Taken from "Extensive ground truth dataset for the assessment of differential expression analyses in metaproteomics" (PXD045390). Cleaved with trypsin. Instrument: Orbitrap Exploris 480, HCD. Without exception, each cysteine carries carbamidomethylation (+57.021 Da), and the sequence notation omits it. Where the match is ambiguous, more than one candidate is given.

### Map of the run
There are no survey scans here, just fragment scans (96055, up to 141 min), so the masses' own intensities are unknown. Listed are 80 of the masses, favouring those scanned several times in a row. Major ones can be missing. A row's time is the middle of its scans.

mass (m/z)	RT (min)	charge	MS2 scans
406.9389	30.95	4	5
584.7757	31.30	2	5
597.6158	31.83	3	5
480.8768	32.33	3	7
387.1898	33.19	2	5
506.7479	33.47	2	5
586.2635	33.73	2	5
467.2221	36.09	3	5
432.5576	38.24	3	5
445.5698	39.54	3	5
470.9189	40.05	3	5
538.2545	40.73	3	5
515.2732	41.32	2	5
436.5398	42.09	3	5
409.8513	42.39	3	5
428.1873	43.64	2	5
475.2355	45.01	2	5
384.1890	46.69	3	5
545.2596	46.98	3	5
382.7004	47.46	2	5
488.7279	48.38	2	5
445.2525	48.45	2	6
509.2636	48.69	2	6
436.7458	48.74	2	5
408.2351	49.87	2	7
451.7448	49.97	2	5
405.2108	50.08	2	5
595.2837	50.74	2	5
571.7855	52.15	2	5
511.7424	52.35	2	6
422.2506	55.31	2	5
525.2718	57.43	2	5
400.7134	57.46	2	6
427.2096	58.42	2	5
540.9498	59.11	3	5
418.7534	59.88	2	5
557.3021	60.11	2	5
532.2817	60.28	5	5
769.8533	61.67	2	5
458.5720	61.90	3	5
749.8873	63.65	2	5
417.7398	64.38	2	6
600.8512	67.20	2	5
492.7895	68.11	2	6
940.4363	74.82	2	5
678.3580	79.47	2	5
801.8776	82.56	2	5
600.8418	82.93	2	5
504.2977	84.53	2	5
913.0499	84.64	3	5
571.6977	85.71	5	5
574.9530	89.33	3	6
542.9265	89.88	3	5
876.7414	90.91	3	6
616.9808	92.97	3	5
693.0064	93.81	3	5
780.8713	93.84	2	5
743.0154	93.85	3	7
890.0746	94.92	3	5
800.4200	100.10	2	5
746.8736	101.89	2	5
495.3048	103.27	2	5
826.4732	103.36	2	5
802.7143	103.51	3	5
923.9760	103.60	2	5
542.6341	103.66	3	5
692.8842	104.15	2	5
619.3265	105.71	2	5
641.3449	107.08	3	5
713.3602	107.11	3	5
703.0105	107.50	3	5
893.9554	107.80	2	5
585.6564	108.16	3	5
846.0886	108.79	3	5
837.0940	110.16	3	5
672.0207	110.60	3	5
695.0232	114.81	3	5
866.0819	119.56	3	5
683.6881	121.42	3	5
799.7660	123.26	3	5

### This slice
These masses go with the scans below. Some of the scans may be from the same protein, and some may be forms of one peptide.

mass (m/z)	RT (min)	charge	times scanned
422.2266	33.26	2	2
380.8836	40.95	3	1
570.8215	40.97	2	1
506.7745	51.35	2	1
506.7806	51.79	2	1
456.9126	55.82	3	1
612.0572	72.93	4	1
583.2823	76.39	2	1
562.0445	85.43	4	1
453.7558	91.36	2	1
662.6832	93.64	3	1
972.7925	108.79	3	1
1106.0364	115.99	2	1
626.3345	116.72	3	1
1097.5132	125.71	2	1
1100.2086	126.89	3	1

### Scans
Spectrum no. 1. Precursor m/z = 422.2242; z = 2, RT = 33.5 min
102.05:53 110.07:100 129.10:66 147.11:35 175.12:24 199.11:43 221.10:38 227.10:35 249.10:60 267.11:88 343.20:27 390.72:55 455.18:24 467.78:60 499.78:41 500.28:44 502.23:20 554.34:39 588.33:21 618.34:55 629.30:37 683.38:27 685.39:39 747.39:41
Explained peaks: no assignments
Best match: no confident match

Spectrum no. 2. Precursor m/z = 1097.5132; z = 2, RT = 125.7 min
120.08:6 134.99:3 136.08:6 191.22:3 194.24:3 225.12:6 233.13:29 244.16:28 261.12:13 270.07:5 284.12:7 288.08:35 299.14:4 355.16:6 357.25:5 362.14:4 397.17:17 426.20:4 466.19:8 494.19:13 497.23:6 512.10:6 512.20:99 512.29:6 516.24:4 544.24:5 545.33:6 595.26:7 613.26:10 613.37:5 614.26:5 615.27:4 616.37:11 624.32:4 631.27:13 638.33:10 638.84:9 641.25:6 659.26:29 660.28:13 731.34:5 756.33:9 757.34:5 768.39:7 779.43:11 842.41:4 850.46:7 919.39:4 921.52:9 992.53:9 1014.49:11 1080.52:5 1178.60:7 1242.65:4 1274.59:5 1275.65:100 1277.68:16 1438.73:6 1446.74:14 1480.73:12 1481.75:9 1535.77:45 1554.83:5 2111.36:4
Explained peaks: 244.16 -> y(2) | 357.25 -> y(3) | 545.33 -> y(5) | 616.37 -> y(6) | 779.43 -> y(7) | 850.46 -> y(8) | 921.52 -> y(9) | 992.53 -> y(10) | 1178.60 -> y(12) | 1275.65 -> y(13) | 638.33 -> y(13) 2+ | 1438.73 -> y(14) | 1535.77 -> y(15) | 768.39 -> y(15) 2+ | 225.12 -> b(2) | 397.17 -> b(4) | 512.20 -> b(5) | 659.26 -> b(6) | 756.33 -> b(7) | 919.39 -> b(8) | 494.19 -> b(5)-H2O | 641.25 -> b(6)-H2O | 631.27 -> a(6) | 233.13 -> int(PY-CO) | 261.12 -> int(PY) | 284.12 -> int(PGE) | 288.08 -> int(GDD) | 355.16 -> int(PGEA) | 426.20 -> int(PGEAA) | 497.23 -> int(PGEAAA) | 120.08 -> F immonium | 136.08 -> Y immonium
Best match: [Gln->pyro-Glu]-QLGDDFPYPGEAAAYATSLPK (confidence 0.90)
Protein: Uncharacterized protein (pRL90034, Q1M8K2, Rhizobium johnstonii)

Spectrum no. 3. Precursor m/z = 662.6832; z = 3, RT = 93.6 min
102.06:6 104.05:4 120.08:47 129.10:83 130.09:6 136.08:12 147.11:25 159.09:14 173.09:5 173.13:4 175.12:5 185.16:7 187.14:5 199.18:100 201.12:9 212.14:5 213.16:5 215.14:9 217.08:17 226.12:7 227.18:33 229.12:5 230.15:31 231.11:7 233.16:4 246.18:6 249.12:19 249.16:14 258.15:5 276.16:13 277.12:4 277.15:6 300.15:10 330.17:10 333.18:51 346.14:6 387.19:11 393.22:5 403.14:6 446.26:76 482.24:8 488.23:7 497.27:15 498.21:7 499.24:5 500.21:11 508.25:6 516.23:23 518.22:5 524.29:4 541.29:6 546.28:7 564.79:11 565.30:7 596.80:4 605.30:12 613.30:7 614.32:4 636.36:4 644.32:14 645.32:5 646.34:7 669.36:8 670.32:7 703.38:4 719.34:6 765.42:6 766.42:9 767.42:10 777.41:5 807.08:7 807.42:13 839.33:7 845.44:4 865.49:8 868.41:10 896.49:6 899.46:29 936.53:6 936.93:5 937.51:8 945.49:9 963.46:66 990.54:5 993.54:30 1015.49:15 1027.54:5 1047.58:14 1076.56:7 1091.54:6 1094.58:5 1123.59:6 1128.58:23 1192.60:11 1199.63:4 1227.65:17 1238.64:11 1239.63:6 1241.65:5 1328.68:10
Explained peaks: 147.11 -> y(1) | 246.18 -> y(2) | 896.49 -> y(8) | 993.54 -> y(9) | 497.27 -> y(9) 2+ | 1094.58 -> y(10) | 1238.64 -> y(12) | 669.36 -> y(13) 2+ | 277.12 -> b(2) | 129.10 -> y(1)-H2O | 130.09 -> y(1)-NH3 | 346.14 -> b(3)-H2O | 102.06 -> a(1) | 249.12 -> a(2) | 120.08 -> F immonium
Best match: EFSATIVGSTPEELAAHVK (confidence 0.90)
Protein: Tripartite tricarboxylate transporter substrate binding protein (RL4019, Q1MC23, Rhizobium johnstonii)
Another precursor seems to contribute: LLTGERPEPTFLVTKPFNPDM[Oxidation]VK (4+), giving 227.18 -> b(2) | 393.22 -> y(3) | 508.25 -> y(4) | 605.30 -> y(5) | 719.34 -> y(6) | 963.46 -> y(8) | 1192.60 -> y(10) | 1241.65 -> b(11)

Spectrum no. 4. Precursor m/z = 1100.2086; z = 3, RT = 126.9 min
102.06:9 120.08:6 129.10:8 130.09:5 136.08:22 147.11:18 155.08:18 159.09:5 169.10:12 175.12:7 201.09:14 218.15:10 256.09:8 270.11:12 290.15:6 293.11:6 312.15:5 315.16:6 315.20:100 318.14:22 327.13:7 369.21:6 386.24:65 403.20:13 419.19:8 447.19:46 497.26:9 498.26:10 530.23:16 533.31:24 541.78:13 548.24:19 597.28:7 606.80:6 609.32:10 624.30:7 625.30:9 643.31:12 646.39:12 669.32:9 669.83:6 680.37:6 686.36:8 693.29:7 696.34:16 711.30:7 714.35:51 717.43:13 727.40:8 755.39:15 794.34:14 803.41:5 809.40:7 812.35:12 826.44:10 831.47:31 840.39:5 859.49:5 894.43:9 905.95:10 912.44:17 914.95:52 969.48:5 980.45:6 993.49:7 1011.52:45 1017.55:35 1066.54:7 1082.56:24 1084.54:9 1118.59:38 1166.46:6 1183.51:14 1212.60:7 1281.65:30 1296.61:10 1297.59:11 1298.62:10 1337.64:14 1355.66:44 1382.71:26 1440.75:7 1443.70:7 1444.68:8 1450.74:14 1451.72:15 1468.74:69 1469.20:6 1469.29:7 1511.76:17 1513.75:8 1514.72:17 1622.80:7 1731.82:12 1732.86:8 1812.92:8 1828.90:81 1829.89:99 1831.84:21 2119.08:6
Explained peaks: 147.11 -> y(1) | 218.15 -> y(2) | 315.20 -> y(3) | 386.24 -> y(4) | 533.31 -> y(5) | 646.39 -> y(6) | 717.43 -> y(7) | 831.47 -> y(8) | 1017.55 -> y(9) | 1118.59 -> y(10) | 1281.65 -> y(11) | 1382.71 -> y(12) | 1511.76 -> y(13) | 1731.82 -> y(15) | 1828.90 -> y(16) | 914.95 -> y(16) 2+ | 169.10 -> b(2) | 403.20 -> b(4) | 714.35 -> b(7) | 912.44 -> b(9) | 1011.52 -> b(10) | 1082.56 -> b(11) | 1298.62 -> b(13) | 1355.66 -> b(14) | 1468.74 -> b(15) | 1622.80 -> b(17) | 129.10 -> y(1)-H2O | 130.09 -> y(1)-NH3 | 369.21 -> y(4)-NH3 | 905.95 -> y(16)-H2O 2+ | 696.34 -> b(7)-H2O | 894.43 -> b(9)-H2O | 993.49 -> b(10)-H2O | 1337.64 -> b(14)-H2O | 1450.74 -> b(15)-H2O | 686.36 -> a(7) | 155.08 -> int(PG) | 201.09 -> int(AE) | 293.11 -> int(YE) | 318.14 -> int(PGY) | 447.19 -> int(SFPD) | 498.26 -> int(PTVAE) | 548.24 -> int(PGYET) | 609.32 -> int(PDVPTV) | 643.31 -> int(PSFPDV) | 711.30 -> int(PGYETY) | 102.06 -> E immonium | 120.08 -> F immonium | 136.08 -> Y immonium | 159.09 -> W immonium | 1829.89 -> y(16) M+1
Best match: APSFPDVPTVAESGIPGYETYTWNALFAPAK picked at isotope +2 (confidence 0.98)
Protein: Tripartite tricarboxylate transporter substrate binding protein (RL4019, Q1MC23, Rhizobium johnstonii)

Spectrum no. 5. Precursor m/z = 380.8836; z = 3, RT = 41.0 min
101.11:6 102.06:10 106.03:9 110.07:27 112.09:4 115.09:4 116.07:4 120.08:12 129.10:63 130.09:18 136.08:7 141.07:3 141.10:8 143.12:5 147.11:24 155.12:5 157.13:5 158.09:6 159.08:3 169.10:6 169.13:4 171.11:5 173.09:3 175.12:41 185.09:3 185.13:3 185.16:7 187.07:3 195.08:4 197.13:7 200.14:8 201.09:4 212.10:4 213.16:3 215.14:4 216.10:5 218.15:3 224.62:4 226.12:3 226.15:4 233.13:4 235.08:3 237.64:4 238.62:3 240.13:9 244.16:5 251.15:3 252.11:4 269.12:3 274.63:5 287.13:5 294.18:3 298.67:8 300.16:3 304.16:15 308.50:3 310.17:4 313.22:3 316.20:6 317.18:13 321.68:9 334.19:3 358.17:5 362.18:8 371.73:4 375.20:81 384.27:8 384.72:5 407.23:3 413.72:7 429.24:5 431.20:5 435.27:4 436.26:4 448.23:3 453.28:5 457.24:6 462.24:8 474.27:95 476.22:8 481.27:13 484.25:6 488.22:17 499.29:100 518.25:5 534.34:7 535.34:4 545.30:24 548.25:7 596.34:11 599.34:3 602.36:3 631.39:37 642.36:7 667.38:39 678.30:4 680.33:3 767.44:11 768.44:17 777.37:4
Explained peaks: 175.12 -> y(1) | 304.16 -> y(2) | 375.20 -> y(3) | 474.27 -> y(4) | 237.64 -> y(4) 2+ | 545.30 -> y(5) | 642.36 -> y(6) | 321.68 -> y(6) 2+ | 200.14 -> b(2) | 313.22 -> b(3) | 499.29 -> b(5) | 596.34 -> b(6) | 298.67 -> b(6) 2+ | 667.38 -> b(7) | 158.09 -> y(1)-NH3 | 287.13 -> y(2)-NH3 | 358.17 -> y(3)-NH3 | 457.24 -> y(4)-NH3 | 481.27 -> b(5)-H2O | 101.11 -> a(1) | 141.10 -> int(PA-CO) | 143.12 -> int(AV-CO) | 157.13 -> int(AL-CO) | 159.08 -> int(AD-CO) | 169.10 -> int(PA) | 171.11 -> int(AV) | 173.09 -> int(AE-CO) | 185.13 -> int(AL) | 187.07 -> int(AD) | 201.09 -> int(AE) | 300.16 -> int(LAD) | 102.06 -> E immonium | 112.09 -> R-NH3 immonium
Best match: KALADPAVAER (confidence 0.99)
Protein: Tripartite tricarboxylate transporter substrate binding protein (RL4019, Q1MC23, Rhizobium johnstonii)

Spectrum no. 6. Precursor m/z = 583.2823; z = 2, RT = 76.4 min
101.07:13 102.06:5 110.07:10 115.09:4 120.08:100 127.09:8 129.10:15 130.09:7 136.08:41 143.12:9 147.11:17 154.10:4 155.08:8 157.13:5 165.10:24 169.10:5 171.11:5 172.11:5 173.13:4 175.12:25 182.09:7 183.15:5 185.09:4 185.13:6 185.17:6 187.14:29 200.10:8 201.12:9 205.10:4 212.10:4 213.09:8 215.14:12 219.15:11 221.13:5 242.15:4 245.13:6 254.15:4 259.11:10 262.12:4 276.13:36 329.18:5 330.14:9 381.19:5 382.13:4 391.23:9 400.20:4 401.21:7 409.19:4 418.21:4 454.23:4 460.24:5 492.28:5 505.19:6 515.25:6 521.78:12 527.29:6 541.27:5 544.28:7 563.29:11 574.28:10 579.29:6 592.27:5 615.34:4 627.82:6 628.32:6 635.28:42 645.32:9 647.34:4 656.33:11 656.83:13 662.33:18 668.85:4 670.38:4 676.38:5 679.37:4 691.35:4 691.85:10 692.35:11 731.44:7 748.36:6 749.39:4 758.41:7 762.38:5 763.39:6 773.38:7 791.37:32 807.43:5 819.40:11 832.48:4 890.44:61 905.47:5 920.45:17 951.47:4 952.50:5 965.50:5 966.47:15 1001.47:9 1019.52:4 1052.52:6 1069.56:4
Explained peaks: 175.12 -> y(1) | 401.21 -> y(3) | 515.25 -> y(4) | 662.33 -> y(5) | 791.37 -> y(6) | 890.44 -> y(7) | 276.13 -> b(2) | 1001.47 -> y(8)-NH3 | 259.11 -> b(2)-NH3 | 574.28 -> parent-H2O 2+ | 101.07 -> Q immonium | 102.06 -> E immonium | 120.08 -> F immonium
Best match: FQVEFNPER (confidence 0.95)
Protein: VWFA domain-containing protein (pRL100386, Q1M7C0, Rhizobium johnstonii)

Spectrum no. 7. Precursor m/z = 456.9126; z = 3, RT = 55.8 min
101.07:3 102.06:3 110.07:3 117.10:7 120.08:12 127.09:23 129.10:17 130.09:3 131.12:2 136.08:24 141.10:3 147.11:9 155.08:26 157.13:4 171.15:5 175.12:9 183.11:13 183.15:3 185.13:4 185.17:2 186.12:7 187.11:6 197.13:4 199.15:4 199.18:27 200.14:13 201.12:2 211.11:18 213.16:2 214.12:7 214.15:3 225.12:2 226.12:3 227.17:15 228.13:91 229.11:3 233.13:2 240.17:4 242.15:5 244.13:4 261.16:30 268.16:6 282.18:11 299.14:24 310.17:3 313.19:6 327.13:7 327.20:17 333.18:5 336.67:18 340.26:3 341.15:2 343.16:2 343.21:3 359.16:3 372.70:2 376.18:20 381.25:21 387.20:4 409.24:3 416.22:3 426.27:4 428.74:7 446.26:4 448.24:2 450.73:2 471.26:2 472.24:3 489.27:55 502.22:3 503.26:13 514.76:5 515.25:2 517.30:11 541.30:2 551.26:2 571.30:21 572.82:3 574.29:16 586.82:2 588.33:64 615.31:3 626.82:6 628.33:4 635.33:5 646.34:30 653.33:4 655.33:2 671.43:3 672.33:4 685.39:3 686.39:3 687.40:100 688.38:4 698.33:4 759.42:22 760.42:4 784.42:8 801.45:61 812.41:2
Explained peaks: 175.12 -> y(1) | 336.67 -> y(5) 2+ | 450.73 -> y(7) 2+ | 514.76 -> y(8) 2+ | 571.30 -> y(9) 2+ | 635.33 -> y(10) 2+ | 228.13 -> b(2) | 626.82 -> y(10)-NH3 2+ | 211.11 -> b(2)-NH3 | 200.14 -> a(2) | 101.07 -> Q immonium | 102.06 -> E immonium
Best match: VQIQLDPDRER (confidence 0.99)
Protein: VWFA domain-containing protein (pRL100386, Q1M7C0, Rhizobium johnstonii)
Another precursor seems to contribute: GPIEALGEK (2+), giving 147.11 -> y(1) | 155.08 -> b(2) | 268.16 -> b(3) | 333.18 -> y(3) | 446.26 -> y(4) | 517.30 -> y(5) | 646.34 -> y(6) | 759.42 -> y(7)

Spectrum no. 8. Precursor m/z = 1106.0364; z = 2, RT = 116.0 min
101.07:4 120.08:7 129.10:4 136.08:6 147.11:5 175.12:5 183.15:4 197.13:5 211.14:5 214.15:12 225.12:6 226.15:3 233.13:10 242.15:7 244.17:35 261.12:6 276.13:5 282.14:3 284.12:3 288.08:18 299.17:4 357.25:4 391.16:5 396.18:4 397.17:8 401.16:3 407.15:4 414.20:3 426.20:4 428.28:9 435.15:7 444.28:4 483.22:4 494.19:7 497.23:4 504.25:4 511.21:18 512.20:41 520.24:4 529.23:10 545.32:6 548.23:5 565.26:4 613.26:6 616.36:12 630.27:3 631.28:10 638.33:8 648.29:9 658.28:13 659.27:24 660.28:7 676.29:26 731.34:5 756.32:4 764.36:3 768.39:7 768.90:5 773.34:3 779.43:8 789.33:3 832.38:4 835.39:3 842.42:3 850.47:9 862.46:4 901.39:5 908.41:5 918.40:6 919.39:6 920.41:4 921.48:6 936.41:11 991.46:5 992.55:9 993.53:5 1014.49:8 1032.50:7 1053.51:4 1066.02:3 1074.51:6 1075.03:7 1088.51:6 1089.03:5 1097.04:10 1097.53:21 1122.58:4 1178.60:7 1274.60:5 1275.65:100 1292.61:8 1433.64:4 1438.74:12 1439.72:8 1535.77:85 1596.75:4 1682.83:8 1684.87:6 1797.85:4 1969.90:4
Against scan 2, this peptide measures about 17.05 Da heavier. The peaks in common include that scan's y(8), y(10), y(12), y(13), y(13) 2+, y(14), y(15) and y(15) 2+.
Explained peaks: 147.11 -> y(1) | 244.17 -> y(2) | 357.25 -> y(3) | 444.28 -> y(4) | 545.32 -> y(5) | 616.36 -> y(6) | 779.43 -> y(7) | 850.47 -> y(8) | 992.55 -> y(10) | 1178.60 -> y(12) | 1275.65 -> y(13) | 638.33 -> y(13) 2+ | 1438.74 -> y(14) | 1535.77 -> y(15) | 768.39 -> y(15) 2+ | 1682.83 -> y(16) | 1797.85 -> y(17) | 1969.90 -> y(19) | 242.15 -> b(2) | 299.17 -> b(3) | 414.20 -> b(4) | 529.23 -> b(5) | 676.29 -> b(6) | 773.34 -> b(7) | 936.41 -> b(8) | 129.10 -> y(1)-H2O | 226.15 -> y(2)-H2O | 225.12 -> b(2)-NH3 | 282.14 -> b(3)-NH3 | 396.18 -> b(4)-H2O | 397.17 -> b(4)-NH3 | 511.21 -> b(5)-H2O | 512.20 -> b(5)-NH3 | 658.28 -> b(6)-H2O | 659.27 -> b(6)-NH3 | 756.32 -> b(7)-NH3 | 918.40 -> b(8)-H2O | 919.39 -> b(8)-NH3 | 101.07 -> a(1) | 214.15 -> a(2) | 648.29 -> a(6) | 908.41 -> a(8) | 1097.04 -> parent-H2O 2+ | 1097.53 -> parent-NH3 2+ | 183.15 -> int(LP-CO) | 211.14 -> int(LP) | 233.13 -> int(PY-CO) | 261.12 -> int(PY) | 284.12 -> int(PGE) | 288.08 -> int(GDD) | 401.16 -> int(LGDD) | 426.20 -> int(PGEAA) | 435.15 -> int(GDDF) | 497.23 -> int(PGEAAA) | 120.08 -> F immonium | 136.08 -> Y immonium
Best match: QLGDDFPYPGEAAAYATSLPK (confidence 0.99)
Protein: Uncharacterized protein (pRL90034, Q1M8K2, Rhizobium johnstonii)

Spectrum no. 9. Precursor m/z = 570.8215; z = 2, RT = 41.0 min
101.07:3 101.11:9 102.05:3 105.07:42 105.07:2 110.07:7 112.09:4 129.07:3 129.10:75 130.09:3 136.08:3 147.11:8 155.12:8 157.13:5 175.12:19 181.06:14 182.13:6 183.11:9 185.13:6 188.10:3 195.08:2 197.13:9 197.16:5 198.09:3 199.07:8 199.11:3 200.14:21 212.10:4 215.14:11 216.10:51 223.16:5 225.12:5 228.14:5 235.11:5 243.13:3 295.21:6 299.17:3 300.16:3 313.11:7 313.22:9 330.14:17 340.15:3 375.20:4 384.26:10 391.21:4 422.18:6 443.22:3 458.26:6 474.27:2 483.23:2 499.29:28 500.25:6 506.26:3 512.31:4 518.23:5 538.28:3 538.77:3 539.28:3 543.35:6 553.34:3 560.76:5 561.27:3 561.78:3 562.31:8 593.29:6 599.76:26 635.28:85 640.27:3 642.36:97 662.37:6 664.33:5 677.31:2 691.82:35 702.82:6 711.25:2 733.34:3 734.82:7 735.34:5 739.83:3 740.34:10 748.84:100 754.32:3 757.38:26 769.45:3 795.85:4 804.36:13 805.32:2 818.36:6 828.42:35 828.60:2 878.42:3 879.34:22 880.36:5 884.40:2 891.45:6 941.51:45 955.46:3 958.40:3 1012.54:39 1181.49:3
Same neutral mass as scan 5, at another charge and at about the same time. Shared peaks include that scan's b(2), b(3), b(5), y(1), y(3), y(4) and y(6).
Explained peaks: 175.12 -> y(1) | 375.20 -> y(3) | 474.27 -> y(4) | 642.36 -> y(6) | 757.38 -> y(7) | 828.42 -> y(8) | 941.51 -> y(9) | 1012.54 -> y(10) | 200.14 -> b(2) | 313.22 -> b(3) | 384.26 -> b(4) | 499.29 -> b(5) | 182.13 -> b(2)-H2O | 183.11 -> b(2)-NH3 | 295.21 -> b(3)-H2O | 101.11 -> a(1) | 562.31 -> parent-NH3 2+ | 300.16 -> int(LAD) | 102.05 -> E immonium | 112.09 -> R-NH3 immonium
Best match: KALADPAVAER (confidence 0.99)
Protein: Tripartite tricarboxylate transporter substrate binding protein (RL4019, Q1MC23, Rhizobium johnstonii)
Another precursor seems to contribute: SQNIAYRPACESCR (3+), giving 216.10 -> b(2) | 330.14 -> b(3) | 422.18 -> y(3) | 443.22 -> b(4) | 711.25 -> y(5) | 879.34 -> y(7)

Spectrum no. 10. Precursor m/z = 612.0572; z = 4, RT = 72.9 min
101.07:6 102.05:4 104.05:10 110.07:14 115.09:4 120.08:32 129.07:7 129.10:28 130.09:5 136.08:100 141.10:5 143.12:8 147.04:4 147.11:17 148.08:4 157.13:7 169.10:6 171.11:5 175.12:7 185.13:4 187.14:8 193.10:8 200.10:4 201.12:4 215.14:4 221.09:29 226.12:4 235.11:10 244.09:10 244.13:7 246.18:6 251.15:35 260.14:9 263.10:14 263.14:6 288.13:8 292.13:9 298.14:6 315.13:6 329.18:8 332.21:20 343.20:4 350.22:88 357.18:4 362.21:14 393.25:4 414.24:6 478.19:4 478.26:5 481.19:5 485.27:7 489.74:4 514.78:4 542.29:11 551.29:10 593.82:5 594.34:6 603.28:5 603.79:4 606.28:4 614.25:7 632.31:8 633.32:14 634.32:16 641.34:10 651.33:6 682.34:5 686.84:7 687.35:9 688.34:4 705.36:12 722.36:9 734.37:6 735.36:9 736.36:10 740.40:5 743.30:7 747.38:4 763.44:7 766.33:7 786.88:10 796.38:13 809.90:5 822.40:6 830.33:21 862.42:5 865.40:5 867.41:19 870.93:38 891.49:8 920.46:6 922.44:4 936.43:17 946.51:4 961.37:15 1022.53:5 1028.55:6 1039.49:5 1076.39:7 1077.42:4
Explained peaks: 147.11 -> y(1) | 246.18 -> y(2) | 393.25 -> y(3) | 763.44 -> y(7) | 891.49 -> y(8) | 1028.55 -> y(9) | 514.78 -> y(9) 2+ | 593.82 -> y(11) 2+ | 651.33 -> y(12) 2+ | 686.84 -> y(13) 2+ | 722.36 -> y(14) 2+ | 786.88 -> y(15) 2+ | 822.40 -> y(16) 2+ | 870.93 -> y(17) 2+ | 920.46 -> y(18) 2+ | 221.09 -> b(2) | 292.13 -> b(3) | 478.19 -> b(5) | 606.28 -> b(6) | 705.36 -> b(7) | 129.10 -> y(1)-H2O | 130.09 -> y(1)-NH3 | 862.42 -> y(17)-NH3 2+ | 687.35 -> b(7)-H2O | 688.34 -> b(7)-NH3 | 193.10 -> a(2) | 200.10 -> int(GAA) | 298.14 -> int(PAE) | 315.13 -> int(QGE) | 343.20 -> int(DKV) | 101.07 -> Q immonium | 102.05 -> E immonium | 110.07 -> H immonium | 120.08 -> F immonium | 136.08 -> Y immonium
Best match: YGAADKVPAEAADSAHQGELAFVK (confidence 0.99)
Protein: VWFA domain-containing protein (pRL100386, Q1M7C0, Rhizobium johnstonii)

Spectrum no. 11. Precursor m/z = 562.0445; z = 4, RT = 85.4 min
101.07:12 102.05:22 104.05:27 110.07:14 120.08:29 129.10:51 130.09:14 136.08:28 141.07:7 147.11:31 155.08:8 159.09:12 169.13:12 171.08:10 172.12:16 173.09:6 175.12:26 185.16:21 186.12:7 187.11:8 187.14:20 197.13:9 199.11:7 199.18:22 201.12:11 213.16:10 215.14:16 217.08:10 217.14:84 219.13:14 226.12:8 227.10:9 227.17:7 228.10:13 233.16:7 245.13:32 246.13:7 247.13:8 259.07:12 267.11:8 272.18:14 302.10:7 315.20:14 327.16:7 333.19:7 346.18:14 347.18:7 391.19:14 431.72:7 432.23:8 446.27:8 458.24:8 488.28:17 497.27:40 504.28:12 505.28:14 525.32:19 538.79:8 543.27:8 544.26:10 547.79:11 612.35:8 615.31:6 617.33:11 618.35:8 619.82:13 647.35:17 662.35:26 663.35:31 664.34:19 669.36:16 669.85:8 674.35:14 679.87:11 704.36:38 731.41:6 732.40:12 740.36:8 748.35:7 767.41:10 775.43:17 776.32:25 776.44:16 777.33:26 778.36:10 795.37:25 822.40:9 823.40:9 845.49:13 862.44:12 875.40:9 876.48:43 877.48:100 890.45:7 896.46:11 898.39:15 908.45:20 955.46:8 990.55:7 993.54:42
Relative to scan 3, this peptide measures about 259.12 Da heavier. Shared peaks include that scan's y(1), y(9), y(9) 2+ and y(13) 2+.
Explained peaks: 147.11 -> y(1) | 525.32 -> y(5) | 993.54 -> y(9) | 497.27 -> y(9) 2+ | 547.79 -> y(10) 2+ | 619.82 -> y(12) 2+ | 669.36 -> y(13) 2+ | 795.37 -> b(7) | 908.45 -> b(8) | 896.46 -> b(17) 2+ | 129.10 -> y(1)-H2O | 130.09 -> y(1)-NH3 | 219.13 -> y(4)-NH3 2+ | 538.79 -> y(10)-H2O 2+ | 767.41 -> y(15)-H2O 2+ | 890.45 -> b(8)-H2O | 102.05 -> E immonium | 104.05 -> M immonium | 110.07 -> H immonium | 120.08 -> F immonium
Best match: MKEFSATIVGSTPEELAAHVK (confidence 0.90)
Protein: Tripartite tricarboxylate transporter substrate binding protein (RL4019, Q1MC23, Rhizobium johnstonii)

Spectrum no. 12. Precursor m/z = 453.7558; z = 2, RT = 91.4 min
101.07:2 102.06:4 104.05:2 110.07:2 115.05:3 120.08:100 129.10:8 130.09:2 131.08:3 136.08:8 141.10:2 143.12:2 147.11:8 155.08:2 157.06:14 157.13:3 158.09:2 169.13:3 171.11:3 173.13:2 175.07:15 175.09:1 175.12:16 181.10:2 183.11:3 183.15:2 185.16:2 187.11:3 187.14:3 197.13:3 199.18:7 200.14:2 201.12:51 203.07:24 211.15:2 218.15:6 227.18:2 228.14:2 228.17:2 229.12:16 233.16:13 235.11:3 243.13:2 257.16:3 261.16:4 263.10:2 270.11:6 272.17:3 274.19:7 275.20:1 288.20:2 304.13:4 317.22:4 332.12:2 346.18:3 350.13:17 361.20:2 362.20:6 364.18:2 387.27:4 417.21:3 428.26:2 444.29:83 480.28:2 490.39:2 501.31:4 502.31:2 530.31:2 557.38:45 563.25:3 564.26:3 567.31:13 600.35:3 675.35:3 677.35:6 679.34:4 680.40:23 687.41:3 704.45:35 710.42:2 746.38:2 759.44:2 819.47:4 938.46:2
Explained peaks: 175.12 -> y(1) | 274.19 -> y(2) | 387.27 -> y(3) | 444.29 -> y(4) | 557.38 -> y(5) | 704.45 -> y(6) | 819.47 -> y(7) | 203.07 -> b(2) | 350.13 -> b(3) | 158.09 -> y(1)-NH3 | 257.16 -> y(2)-NH3 | 687.41 -> y(6)-NH3 | 332.12 -> b(3)-H2O | 175.07 -> a(2) | 143.12 -> int(LG-CO) | 171.11 -> int(LG) | 233.16 -> int(FL-CO) | 235.11 -> int(DF-CO) | 261.16 -> int(FL) | 263.10 -> int(DF) | 120.08 -> F immonium
Best match: SDFLGLVR (confidence 0.99)
Protein: VWFA domain-containing protein (pRL100386, Q1M7C0, Rhizobium johnstonii)

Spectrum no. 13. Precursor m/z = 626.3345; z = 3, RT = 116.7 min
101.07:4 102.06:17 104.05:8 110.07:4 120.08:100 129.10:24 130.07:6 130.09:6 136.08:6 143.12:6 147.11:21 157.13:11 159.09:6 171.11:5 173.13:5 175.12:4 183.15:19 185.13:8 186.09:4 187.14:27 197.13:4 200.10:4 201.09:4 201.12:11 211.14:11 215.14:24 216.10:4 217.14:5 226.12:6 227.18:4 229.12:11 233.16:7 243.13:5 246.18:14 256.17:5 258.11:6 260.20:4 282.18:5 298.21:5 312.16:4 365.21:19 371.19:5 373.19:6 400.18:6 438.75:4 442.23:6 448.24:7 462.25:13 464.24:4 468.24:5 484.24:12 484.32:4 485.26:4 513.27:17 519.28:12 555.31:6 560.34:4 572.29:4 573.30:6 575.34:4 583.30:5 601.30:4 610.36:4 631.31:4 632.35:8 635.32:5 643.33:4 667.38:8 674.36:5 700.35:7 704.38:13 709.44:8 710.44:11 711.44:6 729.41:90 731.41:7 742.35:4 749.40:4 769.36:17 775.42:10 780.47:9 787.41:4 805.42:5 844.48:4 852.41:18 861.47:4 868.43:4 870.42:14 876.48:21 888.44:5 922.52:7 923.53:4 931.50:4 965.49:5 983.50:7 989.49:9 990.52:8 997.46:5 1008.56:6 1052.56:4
Explained peaks: 147.11 -> y(1) | 246.18 -> y(2) | 448.24 -> y(4) | 519.28 -> y(5) | 729.41 -> y(7) | 365.21 -> y(7) 2+ | 876.48 -> y(8) | 438.75 -> y(8) 2+ | 215.14 -> b(2) | 572.29 -> b(5) | 643.33 -> b(6) | 700.35 -> b(7) | 129.10 -> y(1)-H2O | 130.09 -> y(1)-NH3 | 197.13 -> b(2)-H2O | 870.42 -> b(9)-H2O | 983.50 -> b(10)-H2O | 187.14 -> a(2) | 157.13 -> int(IA-CO) | 183.15 -> int(PI-CO) | 185.13 -> int(IA) | 201.09 -> int(EA) | 201.12 -> int(VE-CO) | 211.14 -> int(PI) | 216.10 -> int(AGS) | 229.12 -> int(VE) | 258.11 -> int(EAG) | 282.18 -> int(PIA) | 484.24 -> int(PIASD) | 102.06 -> E immonium | 120.08 -> F immonium
Best match: TLVEEAGSTLFPIASDVK (confidence 0.99)
Protein: VWFA domain-containing protein (pRL100386, Q1M7C0, Rhizobium johnstonii)

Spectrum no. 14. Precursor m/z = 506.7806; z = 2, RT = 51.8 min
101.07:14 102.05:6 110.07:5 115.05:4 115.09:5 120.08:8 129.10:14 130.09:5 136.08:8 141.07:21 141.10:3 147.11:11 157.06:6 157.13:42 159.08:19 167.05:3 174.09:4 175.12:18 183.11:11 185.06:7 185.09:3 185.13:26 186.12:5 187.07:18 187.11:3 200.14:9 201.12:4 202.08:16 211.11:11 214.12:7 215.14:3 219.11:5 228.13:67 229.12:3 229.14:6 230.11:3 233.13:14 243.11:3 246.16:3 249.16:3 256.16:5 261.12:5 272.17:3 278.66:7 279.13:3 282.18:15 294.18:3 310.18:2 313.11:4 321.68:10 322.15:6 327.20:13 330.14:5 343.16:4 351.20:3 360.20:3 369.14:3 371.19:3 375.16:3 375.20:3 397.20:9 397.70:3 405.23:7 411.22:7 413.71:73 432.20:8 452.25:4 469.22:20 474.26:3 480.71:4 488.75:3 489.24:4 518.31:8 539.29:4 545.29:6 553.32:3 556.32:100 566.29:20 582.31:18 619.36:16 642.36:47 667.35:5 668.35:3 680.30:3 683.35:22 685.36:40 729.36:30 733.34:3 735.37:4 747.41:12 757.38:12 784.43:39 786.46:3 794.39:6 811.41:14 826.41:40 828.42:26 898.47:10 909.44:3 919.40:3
Explained peaks: 175.12 -> y(1) | 246.16 -> y(2) | 360.20 -> y(3) | 556.32 -> y(5) | 278.66 -> y(5) 2+ | 685.36 -> y(6) | 784.43 -> y(7) | 898.47 -> y(8) | 228.13 -> b(2) | 327.20 -> b(3) | 539.29 -> y(5)-NH3 | 667.35 -> y(6)-H2O | 211.11 -> b(2)-NH3 | 310.18 -> b(3)-NH3 | 200.14 -> a(2) | 102.05 -> E immonium
Best match: LNVEPVNAR picked at isotope +1 (confidence 0.90)
Protein: Transmembrane fixG protein (fixG2, Q1M8X4, Rhizobium johnstonii)
Another precursor seems to contribute: ALADPAVAER (2+), giving 185.13 -> b(2) | 256.16 -> b(3) | 371.19 -> b(4) | 375.20 -> y(3) | 474.26 -> y(4) | 642.36 -> y(6) | 757.38 -> y(7) | 828.42 -> y(8)

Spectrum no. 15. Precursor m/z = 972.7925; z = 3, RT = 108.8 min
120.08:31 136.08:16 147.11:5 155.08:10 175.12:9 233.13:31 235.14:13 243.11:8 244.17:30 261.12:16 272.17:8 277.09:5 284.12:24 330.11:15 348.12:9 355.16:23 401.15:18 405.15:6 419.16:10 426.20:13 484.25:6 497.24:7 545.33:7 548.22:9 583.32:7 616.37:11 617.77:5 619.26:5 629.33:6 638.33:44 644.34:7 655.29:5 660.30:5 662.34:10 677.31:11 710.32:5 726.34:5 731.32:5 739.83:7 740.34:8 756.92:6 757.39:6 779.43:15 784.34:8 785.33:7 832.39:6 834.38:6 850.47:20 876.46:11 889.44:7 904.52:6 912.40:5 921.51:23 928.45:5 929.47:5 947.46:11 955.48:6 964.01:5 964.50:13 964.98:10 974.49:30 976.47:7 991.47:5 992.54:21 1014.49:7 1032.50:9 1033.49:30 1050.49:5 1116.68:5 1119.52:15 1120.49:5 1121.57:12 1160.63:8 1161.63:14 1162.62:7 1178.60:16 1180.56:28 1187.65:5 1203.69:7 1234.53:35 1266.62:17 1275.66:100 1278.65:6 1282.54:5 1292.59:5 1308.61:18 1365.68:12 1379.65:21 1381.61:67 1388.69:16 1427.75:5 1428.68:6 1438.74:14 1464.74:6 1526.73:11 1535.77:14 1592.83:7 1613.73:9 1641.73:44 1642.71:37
Relative to scan 8, the neutral mass is about 705.30 Da heavier. The peaks in common include that scan's y(7), y(8), y(10), y(12), y(13), y(13) 2+, y(14) and y(15). Moved by the same mass: scan 8's b(2) to 947.46 (b(8) here), b(4) to 1119.52 (b(10) here), b(5) to 1234.53 (b(11) here), b(6) to 1381.61 (b(12) here), b(8) to 1641.73 (b(14) here).
Explained peaks: 147.11 -> y(1) | 244.17 -> y(2) | 545.33 -> y(5) | 616.37 -> y(6) | 779.43 -> y(7) | 850.47 -> y(8) | 921.51 -> y(9) | 992.54 -> y(10) | 1121.57 -> y(11) | 1178.60 -> y(12) | 1275.66 -> y(13) | 638.33 -> y(13) 2+ | 1438.74 -> y(14) | 1535.77 -> y(15) | 834.38 -> b(7) | 947.46 -> b(8) | 1119.52 -> b(10) | 1234.53 -> b(11) | 617.77 -> b(11) 2+ | 1381.61 -> b(12) | 739.83 -> b(13) 2+ | 1641.73 -> b(14) | 629.33 -> y(13)-H2O 2+ | 976.47 -> y(19)-H2O 2+ | 1033.49 -> y(20)-NH3 2+ | 731.32 -> b(13)-NH3 2+ | 235.14 -> a(2) | 1613.73 -> a(14) | 155.08 -> int(PG) | 233.13 -> int(PY-CO) | 261.12 -> int(PY) | 284.12 -> int(PGE) | 355.16 -> int(PGEA) | 426.20 -> int(PGEAA) | 497.24 -> int(PGEAAA) | 120.08 -> F immonium | 136.08 -> Y immonium
Best match: VYDGDRQLGDDFPYPGEAAAYATSLPK (confidence 0.99)
Protein: Uncharacterized protein (pRL90034, Q1M8K2, Rhizobium johnstonii)

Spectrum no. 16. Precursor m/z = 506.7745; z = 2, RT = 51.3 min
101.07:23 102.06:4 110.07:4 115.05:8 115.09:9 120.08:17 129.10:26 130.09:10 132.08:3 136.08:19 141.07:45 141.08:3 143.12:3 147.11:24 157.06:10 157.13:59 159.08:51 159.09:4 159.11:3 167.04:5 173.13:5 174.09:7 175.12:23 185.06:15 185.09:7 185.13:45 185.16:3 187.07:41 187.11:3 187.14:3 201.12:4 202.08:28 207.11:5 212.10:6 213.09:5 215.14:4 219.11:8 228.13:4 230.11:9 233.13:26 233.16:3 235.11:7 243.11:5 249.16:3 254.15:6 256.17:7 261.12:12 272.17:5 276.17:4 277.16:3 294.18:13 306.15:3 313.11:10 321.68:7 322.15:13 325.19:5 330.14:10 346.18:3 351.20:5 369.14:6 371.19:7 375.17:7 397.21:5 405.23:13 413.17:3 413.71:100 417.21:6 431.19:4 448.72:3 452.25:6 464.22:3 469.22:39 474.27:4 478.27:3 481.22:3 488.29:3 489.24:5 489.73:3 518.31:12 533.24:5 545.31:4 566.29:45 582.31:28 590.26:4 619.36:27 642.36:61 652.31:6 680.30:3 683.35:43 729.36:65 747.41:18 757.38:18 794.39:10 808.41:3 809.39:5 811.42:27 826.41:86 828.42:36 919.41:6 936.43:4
Against scan 9, the neutral mass is about 128.09 Da lighter. Recurring here: that scan's y(1), y(4), y(6), y(7) and y(8). Shifted by that mass: scan 9's b(3) to 185.13 (b(2) here), b(4) to 256.17 (b(3) here), b(5) to 371.19 (b(4) here).
Explained peaks: 175.12 -> y(1) | 474.27 -> y(4) | 545.31 -> y(5) | 642.36 -> y(6) | 321.68 -> y(6) 2+ | 757.38 -> y(7) | 828.42 -> y(8) | 185.13 -> b(2) | 256.17 -> b(3) | 371.19 -> b(4) | 157.13 -> a(2) | 102.06 -> E immonium
Best match: ALADPAVAER (confidence 0.99)
Protein: Tripartite tricarboxylate transporter substrate binding protein (RL4019, Q1MC23, Rhizobium johnstonii)

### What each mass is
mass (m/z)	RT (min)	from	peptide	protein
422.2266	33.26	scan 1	not assigned	-
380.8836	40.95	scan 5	KALADPAVAER	Tripartite tricarboxylate transporter substrate binding protein (Q1MC23)
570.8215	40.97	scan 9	KALADPAVAER	Tripartite tricarboxylate transporter substrate binding protein (Q1MC23)
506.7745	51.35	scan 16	ALADPAVAER	Tripartite tricarboxylate transporter substrate binding protein (Q1MC23)
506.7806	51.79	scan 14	LNVEPVNAR picked at isotope +1	fixG2
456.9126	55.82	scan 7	VQIQLDPDRER	VWFA domain-containing protein (Q1M7C0)
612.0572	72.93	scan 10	YGAADKVPAEAADSAHQGELAFVK	VWFA domain-containing protein (Q1M7C0)
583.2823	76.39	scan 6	FQVEFNPER	VWFA domain-containing protein (Q1M7C0)
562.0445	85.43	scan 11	MKEFSATIVGSTPEELAAHVK	Tripartite tricarboxylate transporter substrate binding protein (Q1MC23)
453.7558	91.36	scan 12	SDFLGLVR	VWFA domain-containing protein (Q1M7C0)
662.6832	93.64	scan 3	EFSATIVGSTPEELAAHVK	Tripartite tricarboxylate transporter substrate binding protein (Q1MC23)
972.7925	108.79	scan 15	VYDGDRQLGDDFPYPGEAAAYATSLPK	Uncharacterized protein (Q1M8K2)
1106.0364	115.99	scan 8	QLGDDFPYPGEAAAYATSLPK	Uncharacterized protein (Q1M8K2)
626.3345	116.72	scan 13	TLVEEAGSTLFPIASDVK	VWFA domain-containing protein (Q1M7C0)
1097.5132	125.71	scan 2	[Gln->pyro-Glu]-QLGDDFPYPGEAAAYATSLPK	Uncharacterized protein (Q1M8K2)
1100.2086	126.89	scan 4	APSFPDVPTVAESGIPGYETYTWNALFAPAK picked at isotope +2	Tripartite tricarboxylate transporter substrate binding protein (Q1MC23)

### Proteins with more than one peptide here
- Scans 2, 8 and 15: 2 peptides of Uncharacterized protein (pRL90034, Q1M8K2, Rhizobium johnstonii). These scans cover residues 56-82 of its 88 residues.
- Scans 3, 4, 5, 9, 11 and 16: 5 peptides of Tripartite tricarboxylate transporter substrate binding protein (RL4019, Q1MC23, Rhizobium johnstonii). These scans cover residues 236-266 and 281-312 of its 330 residues.
- Scans 6, 7, 10, 12 and 13: 5 peptides of VWFA domain-containing protein (pRL100386, Q1M7C0, Rhizobium johnstonii). These scans cover residues 161-171, 446-472, 528-551 and 629-636 of its 644 residues.